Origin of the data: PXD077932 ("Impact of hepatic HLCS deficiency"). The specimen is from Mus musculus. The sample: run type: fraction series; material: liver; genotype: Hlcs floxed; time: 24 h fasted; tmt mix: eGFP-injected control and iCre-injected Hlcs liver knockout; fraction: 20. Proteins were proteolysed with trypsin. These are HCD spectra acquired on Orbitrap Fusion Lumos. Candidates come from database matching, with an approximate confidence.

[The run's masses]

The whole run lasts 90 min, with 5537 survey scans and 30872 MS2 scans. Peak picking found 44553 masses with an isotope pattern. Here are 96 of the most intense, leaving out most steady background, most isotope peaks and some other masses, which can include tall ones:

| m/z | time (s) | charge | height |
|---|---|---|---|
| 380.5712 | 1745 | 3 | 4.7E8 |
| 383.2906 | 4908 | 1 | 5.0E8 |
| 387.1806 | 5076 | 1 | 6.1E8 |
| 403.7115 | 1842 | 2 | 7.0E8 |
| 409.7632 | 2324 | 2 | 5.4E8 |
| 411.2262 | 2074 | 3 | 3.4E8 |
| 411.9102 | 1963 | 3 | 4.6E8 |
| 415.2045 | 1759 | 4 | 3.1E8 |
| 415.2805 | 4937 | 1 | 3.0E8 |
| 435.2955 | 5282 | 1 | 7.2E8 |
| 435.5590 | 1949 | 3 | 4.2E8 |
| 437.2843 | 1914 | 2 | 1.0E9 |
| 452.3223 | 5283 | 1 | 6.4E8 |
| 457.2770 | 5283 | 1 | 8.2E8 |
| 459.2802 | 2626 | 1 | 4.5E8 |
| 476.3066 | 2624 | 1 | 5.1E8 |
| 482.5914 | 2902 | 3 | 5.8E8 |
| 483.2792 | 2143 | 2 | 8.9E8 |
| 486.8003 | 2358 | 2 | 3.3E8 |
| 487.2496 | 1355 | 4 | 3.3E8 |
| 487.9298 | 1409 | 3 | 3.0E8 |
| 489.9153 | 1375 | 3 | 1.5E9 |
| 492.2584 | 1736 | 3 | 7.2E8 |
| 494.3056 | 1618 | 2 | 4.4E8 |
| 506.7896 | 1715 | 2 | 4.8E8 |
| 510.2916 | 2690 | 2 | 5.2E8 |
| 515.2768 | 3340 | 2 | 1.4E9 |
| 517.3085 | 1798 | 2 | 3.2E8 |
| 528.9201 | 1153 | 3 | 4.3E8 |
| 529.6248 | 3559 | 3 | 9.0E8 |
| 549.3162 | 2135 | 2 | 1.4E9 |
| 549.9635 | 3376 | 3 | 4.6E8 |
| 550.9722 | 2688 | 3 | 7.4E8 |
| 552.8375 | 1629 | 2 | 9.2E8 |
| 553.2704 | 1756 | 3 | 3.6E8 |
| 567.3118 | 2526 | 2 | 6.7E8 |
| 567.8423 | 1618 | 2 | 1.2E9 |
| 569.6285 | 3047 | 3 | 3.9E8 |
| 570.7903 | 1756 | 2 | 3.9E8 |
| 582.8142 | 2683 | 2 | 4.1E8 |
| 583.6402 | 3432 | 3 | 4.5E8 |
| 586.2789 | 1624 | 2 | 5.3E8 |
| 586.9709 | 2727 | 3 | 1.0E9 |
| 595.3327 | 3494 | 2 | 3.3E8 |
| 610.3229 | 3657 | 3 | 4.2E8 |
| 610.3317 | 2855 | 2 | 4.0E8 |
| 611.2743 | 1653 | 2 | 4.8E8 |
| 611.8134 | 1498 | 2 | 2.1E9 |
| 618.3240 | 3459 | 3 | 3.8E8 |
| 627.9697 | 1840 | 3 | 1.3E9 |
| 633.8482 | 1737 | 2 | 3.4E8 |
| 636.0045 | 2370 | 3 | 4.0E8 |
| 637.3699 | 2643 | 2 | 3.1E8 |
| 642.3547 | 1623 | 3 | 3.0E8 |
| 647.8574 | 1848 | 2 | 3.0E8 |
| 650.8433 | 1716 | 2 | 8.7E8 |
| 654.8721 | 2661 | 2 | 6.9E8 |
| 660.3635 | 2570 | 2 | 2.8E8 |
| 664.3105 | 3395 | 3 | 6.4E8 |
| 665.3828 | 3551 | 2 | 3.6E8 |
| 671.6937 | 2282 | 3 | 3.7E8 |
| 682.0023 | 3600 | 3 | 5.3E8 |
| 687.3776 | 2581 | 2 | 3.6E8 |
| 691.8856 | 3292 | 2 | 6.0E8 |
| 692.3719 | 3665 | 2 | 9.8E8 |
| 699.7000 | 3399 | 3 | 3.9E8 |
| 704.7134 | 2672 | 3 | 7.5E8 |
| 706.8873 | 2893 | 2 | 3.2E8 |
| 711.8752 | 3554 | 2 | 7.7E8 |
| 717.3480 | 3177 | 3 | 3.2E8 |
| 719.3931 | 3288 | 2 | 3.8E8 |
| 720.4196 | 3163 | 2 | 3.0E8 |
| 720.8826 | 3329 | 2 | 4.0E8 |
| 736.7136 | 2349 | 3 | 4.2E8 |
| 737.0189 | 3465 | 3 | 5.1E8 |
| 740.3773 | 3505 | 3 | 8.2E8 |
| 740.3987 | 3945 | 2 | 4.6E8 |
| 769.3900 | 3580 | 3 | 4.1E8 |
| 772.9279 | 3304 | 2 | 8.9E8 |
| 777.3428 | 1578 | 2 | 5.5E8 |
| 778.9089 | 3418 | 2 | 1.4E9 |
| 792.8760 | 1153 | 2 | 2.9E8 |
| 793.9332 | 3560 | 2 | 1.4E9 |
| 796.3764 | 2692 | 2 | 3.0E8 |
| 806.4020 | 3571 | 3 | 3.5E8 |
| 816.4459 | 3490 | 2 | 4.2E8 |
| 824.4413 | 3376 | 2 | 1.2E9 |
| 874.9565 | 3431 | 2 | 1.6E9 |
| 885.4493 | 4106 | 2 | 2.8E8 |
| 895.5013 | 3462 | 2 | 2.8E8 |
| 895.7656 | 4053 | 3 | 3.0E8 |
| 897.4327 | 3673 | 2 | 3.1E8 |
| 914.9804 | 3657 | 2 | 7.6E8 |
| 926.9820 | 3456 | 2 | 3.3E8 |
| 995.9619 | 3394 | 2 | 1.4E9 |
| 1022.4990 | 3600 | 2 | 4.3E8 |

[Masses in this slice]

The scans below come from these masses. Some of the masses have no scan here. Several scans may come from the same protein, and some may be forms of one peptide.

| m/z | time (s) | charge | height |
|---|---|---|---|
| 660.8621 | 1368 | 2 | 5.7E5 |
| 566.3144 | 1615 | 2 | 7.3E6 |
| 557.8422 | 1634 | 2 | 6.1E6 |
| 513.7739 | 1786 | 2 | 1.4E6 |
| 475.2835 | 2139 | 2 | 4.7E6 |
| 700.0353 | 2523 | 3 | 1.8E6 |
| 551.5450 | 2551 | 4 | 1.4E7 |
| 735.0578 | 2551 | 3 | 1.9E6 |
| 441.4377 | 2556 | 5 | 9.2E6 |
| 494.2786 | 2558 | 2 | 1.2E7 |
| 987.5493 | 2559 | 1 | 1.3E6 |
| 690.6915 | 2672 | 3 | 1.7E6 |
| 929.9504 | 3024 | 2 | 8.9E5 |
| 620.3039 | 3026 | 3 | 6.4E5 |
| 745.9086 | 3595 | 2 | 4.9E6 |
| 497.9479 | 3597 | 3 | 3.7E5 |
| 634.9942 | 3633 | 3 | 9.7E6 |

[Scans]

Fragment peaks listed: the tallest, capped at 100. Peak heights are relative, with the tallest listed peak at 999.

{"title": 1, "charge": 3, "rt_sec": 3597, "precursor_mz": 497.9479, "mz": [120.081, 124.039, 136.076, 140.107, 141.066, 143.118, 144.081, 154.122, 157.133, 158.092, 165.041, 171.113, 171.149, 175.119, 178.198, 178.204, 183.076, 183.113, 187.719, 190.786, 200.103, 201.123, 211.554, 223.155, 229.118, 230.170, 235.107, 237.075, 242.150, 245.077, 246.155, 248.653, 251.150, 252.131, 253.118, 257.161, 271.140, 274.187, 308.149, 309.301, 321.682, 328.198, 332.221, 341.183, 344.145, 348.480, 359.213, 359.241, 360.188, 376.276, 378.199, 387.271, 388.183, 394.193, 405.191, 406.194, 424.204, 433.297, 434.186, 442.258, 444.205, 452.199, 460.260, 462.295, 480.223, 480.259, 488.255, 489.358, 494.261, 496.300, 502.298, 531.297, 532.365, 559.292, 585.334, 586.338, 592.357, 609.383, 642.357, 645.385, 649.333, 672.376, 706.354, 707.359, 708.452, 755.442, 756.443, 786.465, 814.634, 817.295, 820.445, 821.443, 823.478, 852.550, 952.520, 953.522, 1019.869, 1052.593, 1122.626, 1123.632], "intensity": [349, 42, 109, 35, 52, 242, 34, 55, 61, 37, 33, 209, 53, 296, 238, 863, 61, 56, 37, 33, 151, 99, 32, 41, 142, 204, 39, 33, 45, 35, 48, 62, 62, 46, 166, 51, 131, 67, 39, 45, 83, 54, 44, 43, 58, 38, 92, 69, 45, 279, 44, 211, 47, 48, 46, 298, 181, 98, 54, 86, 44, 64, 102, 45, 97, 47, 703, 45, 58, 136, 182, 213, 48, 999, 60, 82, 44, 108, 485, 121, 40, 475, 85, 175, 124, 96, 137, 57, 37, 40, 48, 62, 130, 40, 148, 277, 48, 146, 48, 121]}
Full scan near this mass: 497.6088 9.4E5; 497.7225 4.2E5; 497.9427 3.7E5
Interpretation: (tmt)-EEALLGM(ox)DLVR at M+1
Conf.: 90%
From: Secernin-3 (Scrn3, Q3TMH2)
Peaks accounted for:
559.292 b3
488.255 b2
642.357 y6-CH4SO
672.376 b4
175.119 y1
531.297 a3
387.271 y3
230.170 whole tag
502.298 y4
707.359 y6 M+1
756.443 y7-CH4SO M+1
460.260 a2
755.442 y7-CH4SO
359.213 b1
706.354 y6
586.338 y5-CH4SO M+1
274.187 y2
585.334 y5-CH4SO
257.161 y2-NH3
649.333 y5
158.092 y1-NH3

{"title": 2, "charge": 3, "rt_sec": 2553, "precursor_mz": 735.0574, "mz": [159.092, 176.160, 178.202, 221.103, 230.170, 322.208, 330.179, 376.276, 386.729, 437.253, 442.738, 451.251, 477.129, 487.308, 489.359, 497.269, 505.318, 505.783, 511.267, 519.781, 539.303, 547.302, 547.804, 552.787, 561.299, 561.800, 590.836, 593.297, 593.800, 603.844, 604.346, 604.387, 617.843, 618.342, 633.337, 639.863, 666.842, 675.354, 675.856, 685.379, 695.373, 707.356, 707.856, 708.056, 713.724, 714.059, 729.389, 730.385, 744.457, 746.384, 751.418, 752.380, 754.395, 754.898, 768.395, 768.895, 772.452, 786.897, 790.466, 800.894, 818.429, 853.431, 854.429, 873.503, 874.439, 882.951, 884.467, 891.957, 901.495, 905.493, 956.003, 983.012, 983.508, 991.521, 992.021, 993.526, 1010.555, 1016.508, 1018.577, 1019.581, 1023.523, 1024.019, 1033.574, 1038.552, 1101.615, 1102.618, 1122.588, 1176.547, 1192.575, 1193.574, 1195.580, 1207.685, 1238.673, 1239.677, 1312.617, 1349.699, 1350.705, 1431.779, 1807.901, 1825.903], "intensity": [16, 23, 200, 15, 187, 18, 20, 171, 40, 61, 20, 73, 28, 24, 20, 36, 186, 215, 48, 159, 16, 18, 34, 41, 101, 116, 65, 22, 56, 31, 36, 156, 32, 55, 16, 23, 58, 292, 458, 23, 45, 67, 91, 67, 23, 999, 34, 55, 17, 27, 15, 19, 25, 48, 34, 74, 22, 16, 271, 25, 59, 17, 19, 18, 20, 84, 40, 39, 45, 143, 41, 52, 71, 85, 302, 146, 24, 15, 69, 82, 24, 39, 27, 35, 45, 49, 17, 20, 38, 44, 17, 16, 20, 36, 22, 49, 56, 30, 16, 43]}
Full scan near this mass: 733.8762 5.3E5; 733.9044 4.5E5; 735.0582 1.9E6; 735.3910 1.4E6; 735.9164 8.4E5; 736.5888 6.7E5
Interpretation: RK(tmt)EEEHM(ox)IDWVEK(tmt)
Conf.: 99%
From: ATP synthase peripheral stalk subunit b, mitochondrial (Atp5pb, Q9CQQ7)
Peaks accounted for:
790.466 y4
230.170 whole tag
505.318 y2
376.276 y1
519.781 b6++
604.387 y3
905.493 y5
707.856 b9++ M+1
1019.581 y6 M+1
451.251 b5++
1018.577 y6
707.356 b9++
1350.705 b9-CH4SO M+1
1102.618 y7-CH4SO M+1
1349.699 b9-CH4SO
511.267 b6-NH3++
1101.615 y7-CH4SO
901.495 b5
884.467 b5-NH3
386.729 b4++
1038.552 b6
729.389 p-NH3+++
487.308 y2-H2O
1010.555 a6
713.724 p-CH4SO+++
593.297 b7++
772.452 b4
442.738 b5-NH3++
1238.673 y8-CH4SO
322.208 b3++
873.503 a5
744.457 a4
159.092 immonium W

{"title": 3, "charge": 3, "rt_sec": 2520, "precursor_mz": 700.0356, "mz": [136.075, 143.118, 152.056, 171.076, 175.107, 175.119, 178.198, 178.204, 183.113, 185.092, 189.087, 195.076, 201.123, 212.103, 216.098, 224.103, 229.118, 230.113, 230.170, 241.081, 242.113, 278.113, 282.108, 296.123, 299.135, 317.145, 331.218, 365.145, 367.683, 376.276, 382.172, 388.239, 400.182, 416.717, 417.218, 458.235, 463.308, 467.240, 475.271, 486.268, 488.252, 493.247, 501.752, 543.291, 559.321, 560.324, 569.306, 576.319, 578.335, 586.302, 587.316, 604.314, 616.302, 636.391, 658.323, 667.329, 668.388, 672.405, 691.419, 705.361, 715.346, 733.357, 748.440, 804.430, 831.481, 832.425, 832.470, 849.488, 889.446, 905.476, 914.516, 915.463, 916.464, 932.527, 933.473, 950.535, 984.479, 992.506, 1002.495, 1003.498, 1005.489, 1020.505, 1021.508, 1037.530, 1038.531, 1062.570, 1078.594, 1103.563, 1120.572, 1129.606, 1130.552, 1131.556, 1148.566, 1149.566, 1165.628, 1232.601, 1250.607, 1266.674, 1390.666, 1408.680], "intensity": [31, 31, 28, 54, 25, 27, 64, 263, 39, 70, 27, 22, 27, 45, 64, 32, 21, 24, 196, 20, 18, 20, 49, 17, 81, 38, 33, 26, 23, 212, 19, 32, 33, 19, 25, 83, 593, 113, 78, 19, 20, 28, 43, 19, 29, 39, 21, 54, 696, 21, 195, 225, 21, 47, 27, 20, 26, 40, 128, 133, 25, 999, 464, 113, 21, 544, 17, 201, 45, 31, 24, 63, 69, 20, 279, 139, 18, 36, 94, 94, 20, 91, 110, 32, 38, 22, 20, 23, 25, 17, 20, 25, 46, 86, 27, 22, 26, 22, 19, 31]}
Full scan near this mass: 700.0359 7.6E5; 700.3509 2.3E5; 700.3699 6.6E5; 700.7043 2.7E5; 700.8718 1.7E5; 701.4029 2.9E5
Interpretation: (tmt)-TGSEEVTSQTTGIDSK(tmt)
Conf.: 99%
From: Uncharacterized protein (1810009N02Rik, Q9D927)
Peaks accounted for:
733.357 b5
578.335 y3
463.308 y2
832.425 b6
748.440 y5
933.473 b7
604.314 b4
376.276 y1
849.488 y6
230.170 whole tag
950.535 y7
705.361 a5
691.419 y4
804.430 a6
1021.508 b8 M+1
1003.498 b8-H2O M+1
1002.495 b8-H2O
1020.505 b8
299.135 internal-TSQ-H2O
475.271 b3
916.464 b7-H2O M+1
216.098 internal-SQ
915.463 b7-H2O
171.076 internal-TS-H2O
576.319 a4
1148.566 b9
212.103 internal-QT-H2O
183.113 internal-VT-H2O
560.324 y3-H2O
317.145 internal-TSQ
992.506 a8
331.218 b1
388.239 b2
905.476 a7
201.123 internal-VT
189.087 internal-TS
1165.628 y9
1131.556 b9-H2O M+1
1120.572 a9
715.346 b5-H2O
230.113 internal-QT
1266.674 y10
586.302 b4-H2O
229.118 internal-EV
831.481 y6-H2O
1078.594 y8
1130.552 b9-H2O
932.527 y7-H2O

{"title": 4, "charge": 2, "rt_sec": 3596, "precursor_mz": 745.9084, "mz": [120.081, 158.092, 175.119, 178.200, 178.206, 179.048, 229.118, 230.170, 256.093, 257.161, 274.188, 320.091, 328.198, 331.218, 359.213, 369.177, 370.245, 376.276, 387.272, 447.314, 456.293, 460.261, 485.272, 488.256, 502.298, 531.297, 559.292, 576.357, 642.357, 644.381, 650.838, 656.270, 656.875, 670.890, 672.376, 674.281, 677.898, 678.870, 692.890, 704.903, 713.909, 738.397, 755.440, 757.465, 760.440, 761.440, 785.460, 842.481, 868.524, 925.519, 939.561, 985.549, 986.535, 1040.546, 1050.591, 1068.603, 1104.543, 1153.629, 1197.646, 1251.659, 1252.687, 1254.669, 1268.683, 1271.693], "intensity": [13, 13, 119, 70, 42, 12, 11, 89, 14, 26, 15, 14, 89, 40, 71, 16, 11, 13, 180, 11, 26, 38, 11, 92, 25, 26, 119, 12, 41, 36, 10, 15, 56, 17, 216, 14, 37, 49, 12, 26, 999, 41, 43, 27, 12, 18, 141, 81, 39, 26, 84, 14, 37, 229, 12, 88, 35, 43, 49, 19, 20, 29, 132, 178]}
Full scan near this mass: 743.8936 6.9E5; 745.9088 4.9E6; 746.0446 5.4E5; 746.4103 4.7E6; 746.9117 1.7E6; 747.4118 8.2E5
Interpretation: (tmt)-EEALLGM(ox)DLVR
Conf.: 99%
From: Secernin-3 (Scrn3, Q3TMH2)
Peaks accounted for:
713.909 p-CH4SO++
1040.546 b8-CH4SO
672.376 b4
387.272 y3
785.460 b5
175.119 y1
559.292 b3
488.256 b2
230.170 whole tag
1068.603 y10-CH4SO
939.561 y9-CH4SO
842.481 b6
359.213 b1
755.440 y7-CH4SO
1153.629 b9-CH4SO
642.357 y6-CH4SO
331.218 a1
868.524 y8-CH4SO
460.261 a2
986.535 y9-NH3
644.381 a4
1104.543 b8
757.465 a5
531.297 a3
257.161 y2-NH3
925.519 b7-CH4SO
502.298 y4
274.188 y2
320.091 internal-GM(ox)D
985.549 y9-H2O
158.092 y1-NH3
485.272 y4-NH3
370.245 y3-NH3

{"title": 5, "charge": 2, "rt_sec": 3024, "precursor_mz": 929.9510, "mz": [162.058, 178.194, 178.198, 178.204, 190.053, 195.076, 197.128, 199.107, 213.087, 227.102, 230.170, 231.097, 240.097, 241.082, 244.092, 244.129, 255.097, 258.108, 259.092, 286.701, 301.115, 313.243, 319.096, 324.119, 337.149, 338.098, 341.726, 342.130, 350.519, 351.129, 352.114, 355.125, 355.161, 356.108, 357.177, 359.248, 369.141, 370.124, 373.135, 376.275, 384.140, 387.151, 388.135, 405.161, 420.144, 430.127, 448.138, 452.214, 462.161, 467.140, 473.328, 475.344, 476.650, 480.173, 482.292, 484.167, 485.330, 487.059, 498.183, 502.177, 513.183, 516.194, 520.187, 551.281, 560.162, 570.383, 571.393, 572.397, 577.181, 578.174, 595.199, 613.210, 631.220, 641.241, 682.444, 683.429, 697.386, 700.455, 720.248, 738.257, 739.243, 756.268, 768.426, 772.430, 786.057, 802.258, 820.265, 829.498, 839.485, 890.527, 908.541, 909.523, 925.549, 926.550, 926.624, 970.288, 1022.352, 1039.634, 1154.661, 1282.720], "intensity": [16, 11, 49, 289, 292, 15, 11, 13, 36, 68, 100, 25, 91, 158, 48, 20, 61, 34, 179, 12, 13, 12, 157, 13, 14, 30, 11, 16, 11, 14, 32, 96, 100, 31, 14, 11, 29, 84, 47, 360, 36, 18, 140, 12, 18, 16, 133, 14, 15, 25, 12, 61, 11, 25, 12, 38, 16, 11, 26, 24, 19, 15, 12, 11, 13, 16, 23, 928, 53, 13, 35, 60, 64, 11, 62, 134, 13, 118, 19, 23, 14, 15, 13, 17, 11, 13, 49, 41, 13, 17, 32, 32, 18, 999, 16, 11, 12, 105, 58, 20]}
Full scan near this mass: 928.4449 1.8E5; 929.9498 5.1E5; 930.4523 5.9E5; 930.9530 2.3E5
Interpretation: (ac)-M(ox)EEEQDLPEQPVK(tmt)
Conf.: 99%
From: Eyes absent homolog (Eya3, Q6P4T3)
Peaks accounted for:
926.550 y6
572.397 y3
376.275 y1
190.053 b1
259.092 internal-EE
241.082 internal-EE-H2O
319.096 b2
388.135 internal-EEE
683.429 y4-NH3
448.138 b3
700.455 y4
1039.634 y7
230.170 whole tag
355.161 internal-PEQ
355.125 internal-EQD-H2O
240.097 internal-EQ-H2O
370.124 internal-EEE-H2O
227.102 internal-PE
682.444 y4-H2O
255.097 b2-CH4SO
475.344 y2
1154.661 y8
577.181 b4
820.265 b6
244.092 internal-QD
373.135 internal-EQD
829.498 y5
384.140 b3-CH4SO
258.108 internal-EQ
908.541 y6-H2O
909.523 y6-NH3
369.141 internal-EEQ-H2O
231.097 internal-EE-CO
502.177 internal-EEQD
1282.720 y9
513.183 b4-CH4SO
420.144 a3
387.151 internal-EEQ
430.127 b3-H2O
162.058 a1
756.268 b6-CH4SO
516.194 internal-EEEQ
337.149 internal-PEQ-H2O
357.177 internal-QDL
452.214 internal-PEQP
199.107 internal-PE-CO
697.386 y10-H2O++
802.258 b6-H2O
551.281 internal-PEQPV
359.248 y1-NH3
641.241 b5-CH4SO
197.128 internal-PV

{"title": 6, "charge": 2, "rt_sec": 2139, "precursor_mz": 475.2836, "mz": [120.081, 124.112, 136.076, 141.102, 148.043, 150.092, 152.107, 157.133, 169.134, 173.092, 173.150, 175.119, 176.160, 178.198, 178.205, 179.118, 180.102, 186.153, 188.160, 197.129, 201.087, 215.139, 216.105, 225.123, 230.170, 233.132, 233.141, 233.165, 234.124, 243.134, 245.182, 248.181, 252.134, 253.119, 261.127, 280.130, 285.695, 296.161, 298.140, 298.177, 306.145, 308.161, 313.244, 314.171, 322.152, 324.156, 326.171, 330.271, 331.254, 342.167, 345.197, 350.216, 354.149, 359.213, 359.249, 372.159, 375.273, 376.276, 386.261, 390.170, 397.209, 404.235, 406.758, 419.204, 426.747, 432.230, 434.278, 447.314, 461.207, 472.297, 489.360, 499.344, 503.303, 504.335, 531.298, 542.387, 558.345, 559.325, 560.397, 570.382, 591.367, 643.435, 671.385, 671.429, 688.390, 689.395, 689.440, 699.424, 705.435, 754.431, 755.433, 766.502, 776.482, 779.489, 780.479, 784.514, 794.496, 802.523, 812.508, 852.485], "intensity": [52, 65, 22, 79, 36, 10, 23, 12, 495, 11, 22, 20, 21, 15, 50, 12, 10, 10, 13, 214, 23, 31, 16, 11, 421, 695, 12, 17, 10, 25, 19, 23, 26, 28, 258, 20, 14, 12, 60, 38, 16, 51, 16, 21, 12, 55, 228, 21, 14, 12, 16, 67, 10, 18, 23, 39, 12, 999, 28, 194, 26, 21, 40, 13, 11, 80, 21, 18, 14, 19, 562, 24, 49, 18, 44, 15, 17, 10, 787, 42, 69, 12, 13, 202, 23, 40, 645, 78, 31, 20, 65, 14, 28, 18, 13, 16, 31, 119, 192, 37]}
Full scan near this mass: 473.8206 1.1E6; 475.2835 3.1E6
Interpretation: no confident match

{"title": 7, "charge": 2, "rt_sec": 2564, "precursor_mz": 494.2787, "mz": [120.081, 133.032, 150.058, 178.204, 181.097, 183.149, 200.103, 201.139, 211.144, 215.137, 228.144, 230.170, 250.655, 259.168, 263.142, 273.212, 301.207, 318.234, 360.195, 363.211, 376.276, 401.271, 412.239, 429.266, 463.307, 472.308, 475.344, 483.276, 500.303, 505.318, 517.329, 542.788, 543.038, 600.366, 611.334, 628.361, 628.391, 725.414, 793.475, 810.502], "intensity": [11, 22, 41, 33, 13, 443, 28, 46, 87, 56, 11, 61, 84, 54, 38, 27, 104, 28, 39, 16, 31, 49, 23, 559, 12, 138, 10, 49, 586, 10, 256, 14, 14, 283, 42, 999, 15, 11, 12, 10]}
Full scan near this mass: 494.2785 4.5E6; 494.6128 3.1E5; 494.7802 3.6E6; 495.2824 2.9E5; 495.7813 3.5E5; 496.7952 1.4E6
Interpretation: (tmt)-AQAQPIM
Conf.: 99%
From: ATP synthase peripheral stalk subunit b, mitochondrial (Atp5pb, Q9CQQ7)
Peaks accounted for:
628.361 b4
500.303 b3
429.266 b2
183.149 internal-PI-CO
600.366 a4
472.308 a3
301.207 b1
211.144 internal-PI
230.170 whole tag
401.271 a2
483.276 b3-NH3
611.334 b4-NH3
150.058 y1
360.195 y3
263.142 y2
200.103 internal-QA
273.212 a1
412.239 b2-NH3
725.414 b5

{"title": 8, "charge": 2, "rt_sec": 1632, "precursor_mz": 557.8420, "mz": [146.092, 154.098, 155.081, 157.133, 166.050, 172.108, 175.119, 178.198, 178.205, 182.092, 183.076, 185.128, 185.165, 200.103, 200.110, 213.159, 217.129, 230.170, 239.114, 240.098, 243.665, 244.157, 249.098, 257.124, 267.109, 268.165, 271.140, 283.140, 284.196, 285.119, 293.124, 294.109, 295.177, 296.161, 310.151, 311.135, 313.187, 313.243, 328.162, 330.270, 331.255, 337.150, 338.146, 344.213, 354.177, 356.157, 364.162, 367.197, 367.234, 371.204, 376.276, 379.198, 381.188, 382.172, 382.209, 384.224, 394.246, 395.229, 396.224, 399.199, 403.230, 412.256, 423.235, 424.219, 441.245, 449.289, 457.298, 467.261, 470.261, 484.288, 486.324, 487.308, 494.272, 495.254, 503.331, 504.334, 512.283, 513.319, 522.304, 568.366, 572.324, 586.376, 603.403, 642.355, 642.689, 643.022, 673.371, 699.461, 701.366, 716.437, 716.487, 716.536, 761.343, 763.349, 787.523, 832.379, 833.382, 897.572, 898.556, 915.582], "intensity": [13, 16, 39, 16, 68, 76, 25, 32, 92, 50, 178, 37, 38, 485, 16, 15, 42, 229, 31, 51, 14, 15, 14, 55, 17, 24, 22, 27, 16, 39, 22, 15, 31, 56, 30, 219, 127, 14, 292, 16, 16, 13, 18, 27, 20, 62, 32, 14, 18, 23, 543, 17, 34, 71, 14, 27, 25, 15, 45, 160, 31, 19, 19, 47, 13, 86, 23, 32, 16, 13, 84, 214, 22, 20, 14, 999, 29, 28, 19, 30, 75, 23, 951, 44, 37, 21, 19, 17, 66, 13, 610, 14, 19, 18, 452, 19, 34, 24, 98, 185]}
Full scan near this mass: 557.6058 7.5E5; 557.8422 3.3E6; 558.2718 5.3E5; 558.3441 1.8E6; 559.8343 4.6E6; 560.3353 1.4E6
Interpretation: AQQALVQK(tmt)
Conf.: 99%
From: ATP synthase peripheral stalk subunit b, mitochondrial (Atp5pb, Q9CQQ7)
Peaks accounted for:
504.334 y2
603.403 y3
716.487 y4
376.276 y1
200.103 b2
787.523 y5
328.162 b3
230.170 whole tag
311.135 b3-NH3
487.308 y2-NH3
915.582 y6
183.076 b2-NH3
399.199 b4
313.187 internal-QAL
898.556 y6-NH3
486.324 y2-H2O
172.108 a2
382.172 b4-NH3
257.124 internal-QQ
182.092 b2-H2O
185.165 internal-LV-CO
185.128 internal-AL
381.188 b4-H2O
310.151 b3-H2O
512.283 b5
371.204 a4
586.376 y3-NH3
494.272 b5-H2O
495.254 b5-NH3
412.256 internal-QALV
699.461 y4-NH3
284.196 internal-ALV
157.133 internal-AL-CO
213.159 internal-LV
484.288 a5
441.245 internal-QQAL

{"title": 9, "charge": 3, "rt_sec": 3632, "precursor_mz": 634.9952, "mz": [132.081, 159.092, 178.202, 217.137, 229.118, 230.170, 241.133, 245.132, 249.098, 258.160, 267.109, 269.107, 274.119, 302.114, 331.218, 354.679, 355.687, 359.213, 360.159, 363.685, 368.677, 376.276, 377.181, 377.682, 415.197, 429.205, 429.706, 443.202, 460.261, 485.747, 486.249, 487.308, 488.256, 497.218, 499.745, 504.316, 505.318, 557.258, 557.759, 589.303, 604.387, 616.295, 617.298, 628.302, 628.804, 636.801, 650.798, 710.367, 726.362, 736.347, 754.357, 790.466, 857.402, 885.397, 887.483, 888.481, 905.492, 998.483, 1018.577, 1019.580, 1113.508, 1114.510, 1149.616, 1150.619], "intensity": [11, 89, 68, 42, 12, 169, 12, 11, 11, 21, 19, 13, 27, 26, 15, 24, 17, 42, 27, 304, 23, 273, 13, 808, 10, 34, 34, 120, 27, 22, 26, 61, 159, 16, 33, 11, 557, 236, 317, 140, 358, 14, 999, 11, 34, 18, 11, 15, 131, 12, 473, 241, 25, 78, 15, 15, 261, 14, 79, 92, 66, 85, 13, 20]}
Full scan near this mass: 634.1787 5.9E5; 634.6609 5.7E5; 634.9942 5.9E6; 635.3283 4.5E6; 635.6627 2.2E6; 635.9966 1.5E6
Relative to scan 2, the neutral mass is about 300.19 Da lighter. The peaks in common include that scan's y1, y2, y3, y4, y5 and y6. Shifted by that mass, divided by the ion's charge: that scan's b7++ to 443.202 (b5++ here), b9++ to 557.258 (b7++ here).
Interpretation: (tmt)-EEEHMIDWVEK(tmt)
Conf.: 99%
From: ATP synthase peripheral stalk subunit b, mitochondrial (Atp5pb, Q9CQQ7)
Peaks accounted for:
617.298 b3
377.682 b4++
505.318 y2
754.357 b4
604.387 y3
557.759 b7++ M+1
376.276 y1
905.492 y5
790.466 y4
557.258 b7++
230.170 whole tag
488.256 b2
589.303 a3
726.362 a4
443.202 b5++
1019.580 y6 M+1
159.092 immonium W
1114.510 b7 M+1
1018.577 y6
885.397 b5
1113.508 b7
487.308 y2-H2O
217.137 internal-MI-CO
359.213 b1
499.745 b6++
360.159 internal-MID
460.261 a2
274.119 internal-DW-CO
302.114 internal-DW
857.402 a5
368.677 b4-H2O++
267.109 internal-EH
497.218 internal-HMID
888.481 y5-H2O M+1
887.483 y5-H2O
331.218 a1
998.483 b6
1149.616 y7
269.107 internal-HM
736.347 b4-H2O
229.118 internal-ID
245.132 internal-MI
249.098 internal-EH-H2O
415.197 internal-IDW

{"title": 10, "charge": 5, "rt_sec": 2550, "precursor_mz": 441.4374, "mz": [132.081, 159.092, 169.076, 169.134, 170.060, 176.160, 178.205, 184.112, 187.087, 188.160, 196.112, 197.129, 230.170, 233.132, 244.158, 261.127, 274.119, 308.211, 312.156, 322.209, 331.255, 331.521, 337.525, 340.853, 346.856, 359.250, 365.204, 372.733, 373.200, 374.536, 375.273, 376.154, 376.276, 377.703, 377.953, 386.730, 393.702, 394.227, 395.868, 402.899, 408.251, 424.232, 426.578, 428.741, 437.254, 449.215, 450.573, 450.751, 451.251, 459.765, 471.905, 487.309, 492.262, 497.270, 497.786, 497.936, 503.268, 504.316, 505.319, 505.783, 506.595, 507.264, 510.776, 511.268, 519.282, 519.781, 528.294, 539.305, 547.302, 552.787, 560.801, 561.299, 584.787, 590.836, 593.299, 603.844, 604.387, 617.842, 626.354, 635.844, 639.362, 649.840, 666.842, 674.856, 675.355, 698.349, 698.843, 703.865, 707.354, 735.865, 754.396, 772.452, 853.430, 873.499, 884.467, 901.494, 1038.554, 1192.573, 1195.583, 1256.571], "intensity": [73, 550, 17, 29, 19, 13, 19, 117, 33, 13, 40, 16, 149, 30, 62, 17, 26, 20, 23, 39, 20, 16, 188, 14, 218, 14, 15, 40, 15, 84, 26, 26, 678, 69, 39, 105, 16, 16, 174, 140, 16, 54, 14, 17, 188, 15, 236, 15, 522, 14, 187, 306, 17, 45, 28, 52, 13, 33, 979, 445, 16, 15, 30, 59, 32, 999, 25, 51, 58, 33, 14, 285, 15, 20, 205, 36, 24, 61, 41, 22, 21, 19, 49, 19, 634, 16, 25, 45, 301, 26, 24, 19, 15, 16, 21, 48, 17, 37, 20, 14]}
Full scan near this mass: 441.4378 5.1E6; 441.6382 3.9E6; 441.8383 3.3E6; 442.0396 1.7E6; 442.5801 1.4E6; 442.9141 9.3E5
The same neutral mass as scan 2, in a different charge state and at about the same time. Shared peaks include that scan's b5++, b6, b6++, b7++, b9++, y1, y2 and y3.
Interpretation: RK(tmt)EEEHM(ox)IDWVEK(tmt)
Conf.: 99%
From: ATP synthase peripheral stalk subunit b, mitochondrial (Atp5pb, Q9CQQ7)
Peaks accounted for:
519.781 b6++
505.319 y2
376.276 y1
159.092 immonium W
451.251 b5++
487.309 y2-H2O
707.354 b9++
346.856 b6+++
593.299 b7++
471.905 b9+++
395.868 b7+++
230.170 whole tag
386.730 b4++
244.158 y2-H2O++
511.268 b6-NH3++
901.494 b5
322.209 b3++
510.776 b6-H2O++
233.132 internal-M(ox)I-CO
376.154 internal-M(ox)ID
698.843 b9-NH3++
604.387 y3
884.467 b5-NH3
772.452 b4
649.840 b8++
1038.554 b6
261.127 internal-M(ox)I
873.499 a5
698.349 b9-H2O++
584.787 b7-NH3++
359.250 y1-NH3

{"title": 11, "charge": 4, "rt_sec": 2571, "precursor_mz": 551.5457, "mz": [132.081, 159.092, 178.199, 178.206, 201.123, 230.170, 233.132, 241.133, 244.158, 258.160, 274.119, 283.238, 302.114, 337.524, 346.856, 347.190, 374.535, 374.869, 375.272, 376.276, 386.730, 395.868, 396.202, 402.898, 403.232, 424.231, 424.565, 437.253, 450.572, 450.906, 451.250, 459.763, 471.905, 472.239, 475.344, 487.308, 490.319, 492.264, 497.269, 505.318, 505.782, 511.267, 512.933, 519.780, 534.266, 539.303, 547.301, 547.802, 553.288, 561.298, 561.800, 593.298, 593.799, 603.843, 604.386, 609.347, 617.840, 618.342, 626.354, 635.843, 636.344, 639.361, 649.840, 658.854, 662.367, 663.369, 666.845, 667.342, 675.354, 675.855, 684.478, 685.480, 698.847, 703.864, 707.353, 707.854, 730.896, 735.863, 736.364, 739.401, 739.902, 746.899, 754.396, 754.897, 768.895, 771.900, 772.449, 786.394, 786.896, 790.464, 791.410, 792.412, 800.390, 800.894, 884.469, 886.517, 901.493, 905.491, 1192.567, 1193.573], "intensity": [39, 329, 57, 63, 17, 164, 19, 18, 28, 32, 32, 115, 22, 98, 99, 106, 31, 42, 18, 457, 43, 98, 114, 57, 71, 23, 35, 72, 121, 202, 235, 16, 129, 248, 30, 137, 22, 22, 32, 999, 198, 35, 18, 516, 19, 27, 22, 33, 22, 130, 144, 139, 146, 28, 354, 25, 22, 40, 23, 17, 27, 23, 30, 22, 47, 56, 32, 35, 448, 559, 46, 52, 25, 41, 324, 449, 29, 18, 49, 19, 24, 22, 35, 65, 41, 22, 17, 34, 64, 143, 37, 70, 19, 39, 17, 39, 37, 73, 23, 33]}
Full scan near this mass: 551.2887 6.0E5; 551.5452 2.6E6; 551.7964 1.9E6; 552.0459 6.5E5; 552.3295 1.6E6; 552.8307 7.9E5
The same neutral mass as scan 10, at another charge and at about the same time. Shared peaks include scan 10's b7++, b7+++, b8++, b9++, b9+++, y1, y2 and y3.
Interpretation: RK(tmt)EEEHM(ox)IDWVEK(tmt)
Conf.: 99%
From: ATP synthase peripheral stalk subunit b, mitochondrial (Atp5pb, Q9CQQ7)
Peaks accounted for:
505.318 y2
519.780 b6++
376.276 y1
707.854 y9-NH3++
604.386 y3
159.092 immonium W
707.353 b9++
451.250 b5++
230.170 whole tag
593.799 b7++ M+1
790.464 y4
593.298 b7++
487.308 y2-H2O
471.905 b9+++
396.202 b7+++ M+1
347.190 b6+++ M+1
346.856 b6+++
395.868 b7+++
905.491 y5
386.730 b4++
901.493 b5
511.267 b6-NH3++
274.119 internal-DW-CO
649.840 b8++
244.158 y2-H2O++
302.114 internal-DW
800.390 b10++
884.469 b5-NH3
772.449 b4

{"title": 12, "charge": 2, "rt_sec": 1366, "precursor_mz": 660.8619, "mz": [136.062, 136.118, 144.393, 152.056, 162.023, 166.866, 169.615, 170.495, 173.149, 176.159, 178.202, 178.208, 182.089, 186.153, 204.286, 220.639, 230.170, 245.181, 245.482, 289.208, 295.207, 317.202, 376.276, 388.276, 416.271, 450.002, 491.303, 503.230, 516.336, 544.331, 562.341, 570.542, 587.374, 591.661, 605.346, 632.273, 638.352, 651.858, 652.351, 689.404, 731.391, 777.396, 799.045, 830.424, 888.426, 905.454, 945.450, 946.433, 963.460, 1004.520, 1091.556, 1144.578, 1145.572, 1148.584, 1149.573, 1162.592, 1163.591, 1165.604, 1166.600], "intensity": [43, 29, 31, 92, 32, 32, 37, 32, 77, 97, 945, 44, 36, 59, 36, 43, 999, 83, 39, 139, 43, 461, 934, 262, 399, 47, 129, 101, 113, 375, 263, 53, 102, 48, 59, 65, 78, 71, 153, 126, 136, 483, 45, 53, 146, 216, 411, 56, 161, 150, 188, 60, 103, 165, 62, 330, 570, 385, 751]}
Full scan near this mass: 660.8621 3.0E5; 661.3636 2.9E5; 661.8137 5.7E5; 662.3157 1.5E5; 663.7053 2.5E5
Interpretation: (tmt)-SVQN(deam)GNDK(tmt)
Conf.: 80%
Next best: (tmt)-SVQNGN(deam)DK(tmt) (prob. 5%)
Too few site-determining ions to place the modification firmly.
From: Aftiphilin (Aftph, Q80WT5)
Peaks accounted for (top candidate):
230.170 whole tag
376.276 y1
777.396 y5
317.202 b1
945.450 b7
416.271 b2
544.331 b3
388.276 a2
905.454 y6
652.351 p-NH3++
1004.520 y7
888.426 y6-NH3
289.208 a1
491.303 y2
516.336 a3
651.858 p-H2O++
605.346 y3
830.424 b6

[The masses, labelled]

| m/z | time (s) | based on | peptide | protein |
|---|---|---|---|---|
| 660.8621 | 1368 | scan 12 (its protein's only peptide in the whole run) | (tmt)-SVQN(deam)GNDK(tmt) (site uncertain) | Aftph (rests on one peptide) |
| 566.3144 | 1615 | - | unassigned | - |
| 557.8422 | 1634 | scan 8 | AQQALVQK(tmt) | Atp5pb |
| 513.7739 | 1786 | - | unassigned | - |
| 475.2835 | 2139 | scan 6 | unassigned | - |
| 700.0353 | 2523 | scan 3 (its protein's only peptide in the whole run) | (tmt)-TGSEEVTSQTTGIDSK(tmt) | Uncharacterized protein (Q9D927) (rests on one peptide) |
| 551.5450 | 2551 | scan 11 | RK(tmt)EEEHM(ox)IDWVEK(tmt) | Atp5pb |
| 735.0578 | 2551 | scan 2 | RK(tmt)EEEHM(ox)IDWVEK(tmt) | Atp5pb |
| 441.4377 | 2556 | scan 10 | RK(tmt)EEEHM(ox)IDWVEK(tmt) | Atp5pb |
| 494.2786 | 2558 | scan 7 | (tmt)-AQAQPIM | Atp5pb |
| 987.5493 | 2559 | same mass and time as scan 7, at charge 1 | (tmt)-AQAQPIM | Atp5pb |
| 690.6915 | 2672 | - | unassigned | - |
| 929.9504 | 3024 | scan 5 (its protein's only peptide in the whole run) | (ac)-M(ox)EEEQDLPEQPVK(tmt) | Eya3 (rests on one peptide) |
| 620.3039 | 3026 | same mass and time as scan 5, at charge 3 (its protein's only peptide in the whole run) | (ac)-M(ox)EEEQDLPEQPVK(tmt) | Eya3 (rests on one peptide) |
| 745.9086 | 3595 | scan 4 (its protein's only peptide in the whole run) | (tmt)-EEALLGM(ox)DLVR | Scrn3 (rests on one peptide) |
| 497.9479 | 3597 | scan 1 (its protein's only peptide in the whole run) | (tmt)-EEALLGM(ox)DLVR at M+1 | Scrn3 (rests on one peptide) |
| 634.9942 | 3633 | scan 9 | (tmt)-EEEHMIDWVEK(tmt) | Atp5pb |

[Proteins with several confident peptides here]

- Scans 2, 7, 8, 9, 10 and 11: 4 peptides of ATP synthase peripheral stalk subunit b, mitochondrial (Atp5pb, Q9CQQ7). These scans cover residues 155-162, 209-221 and 250-256 of its 256 residues.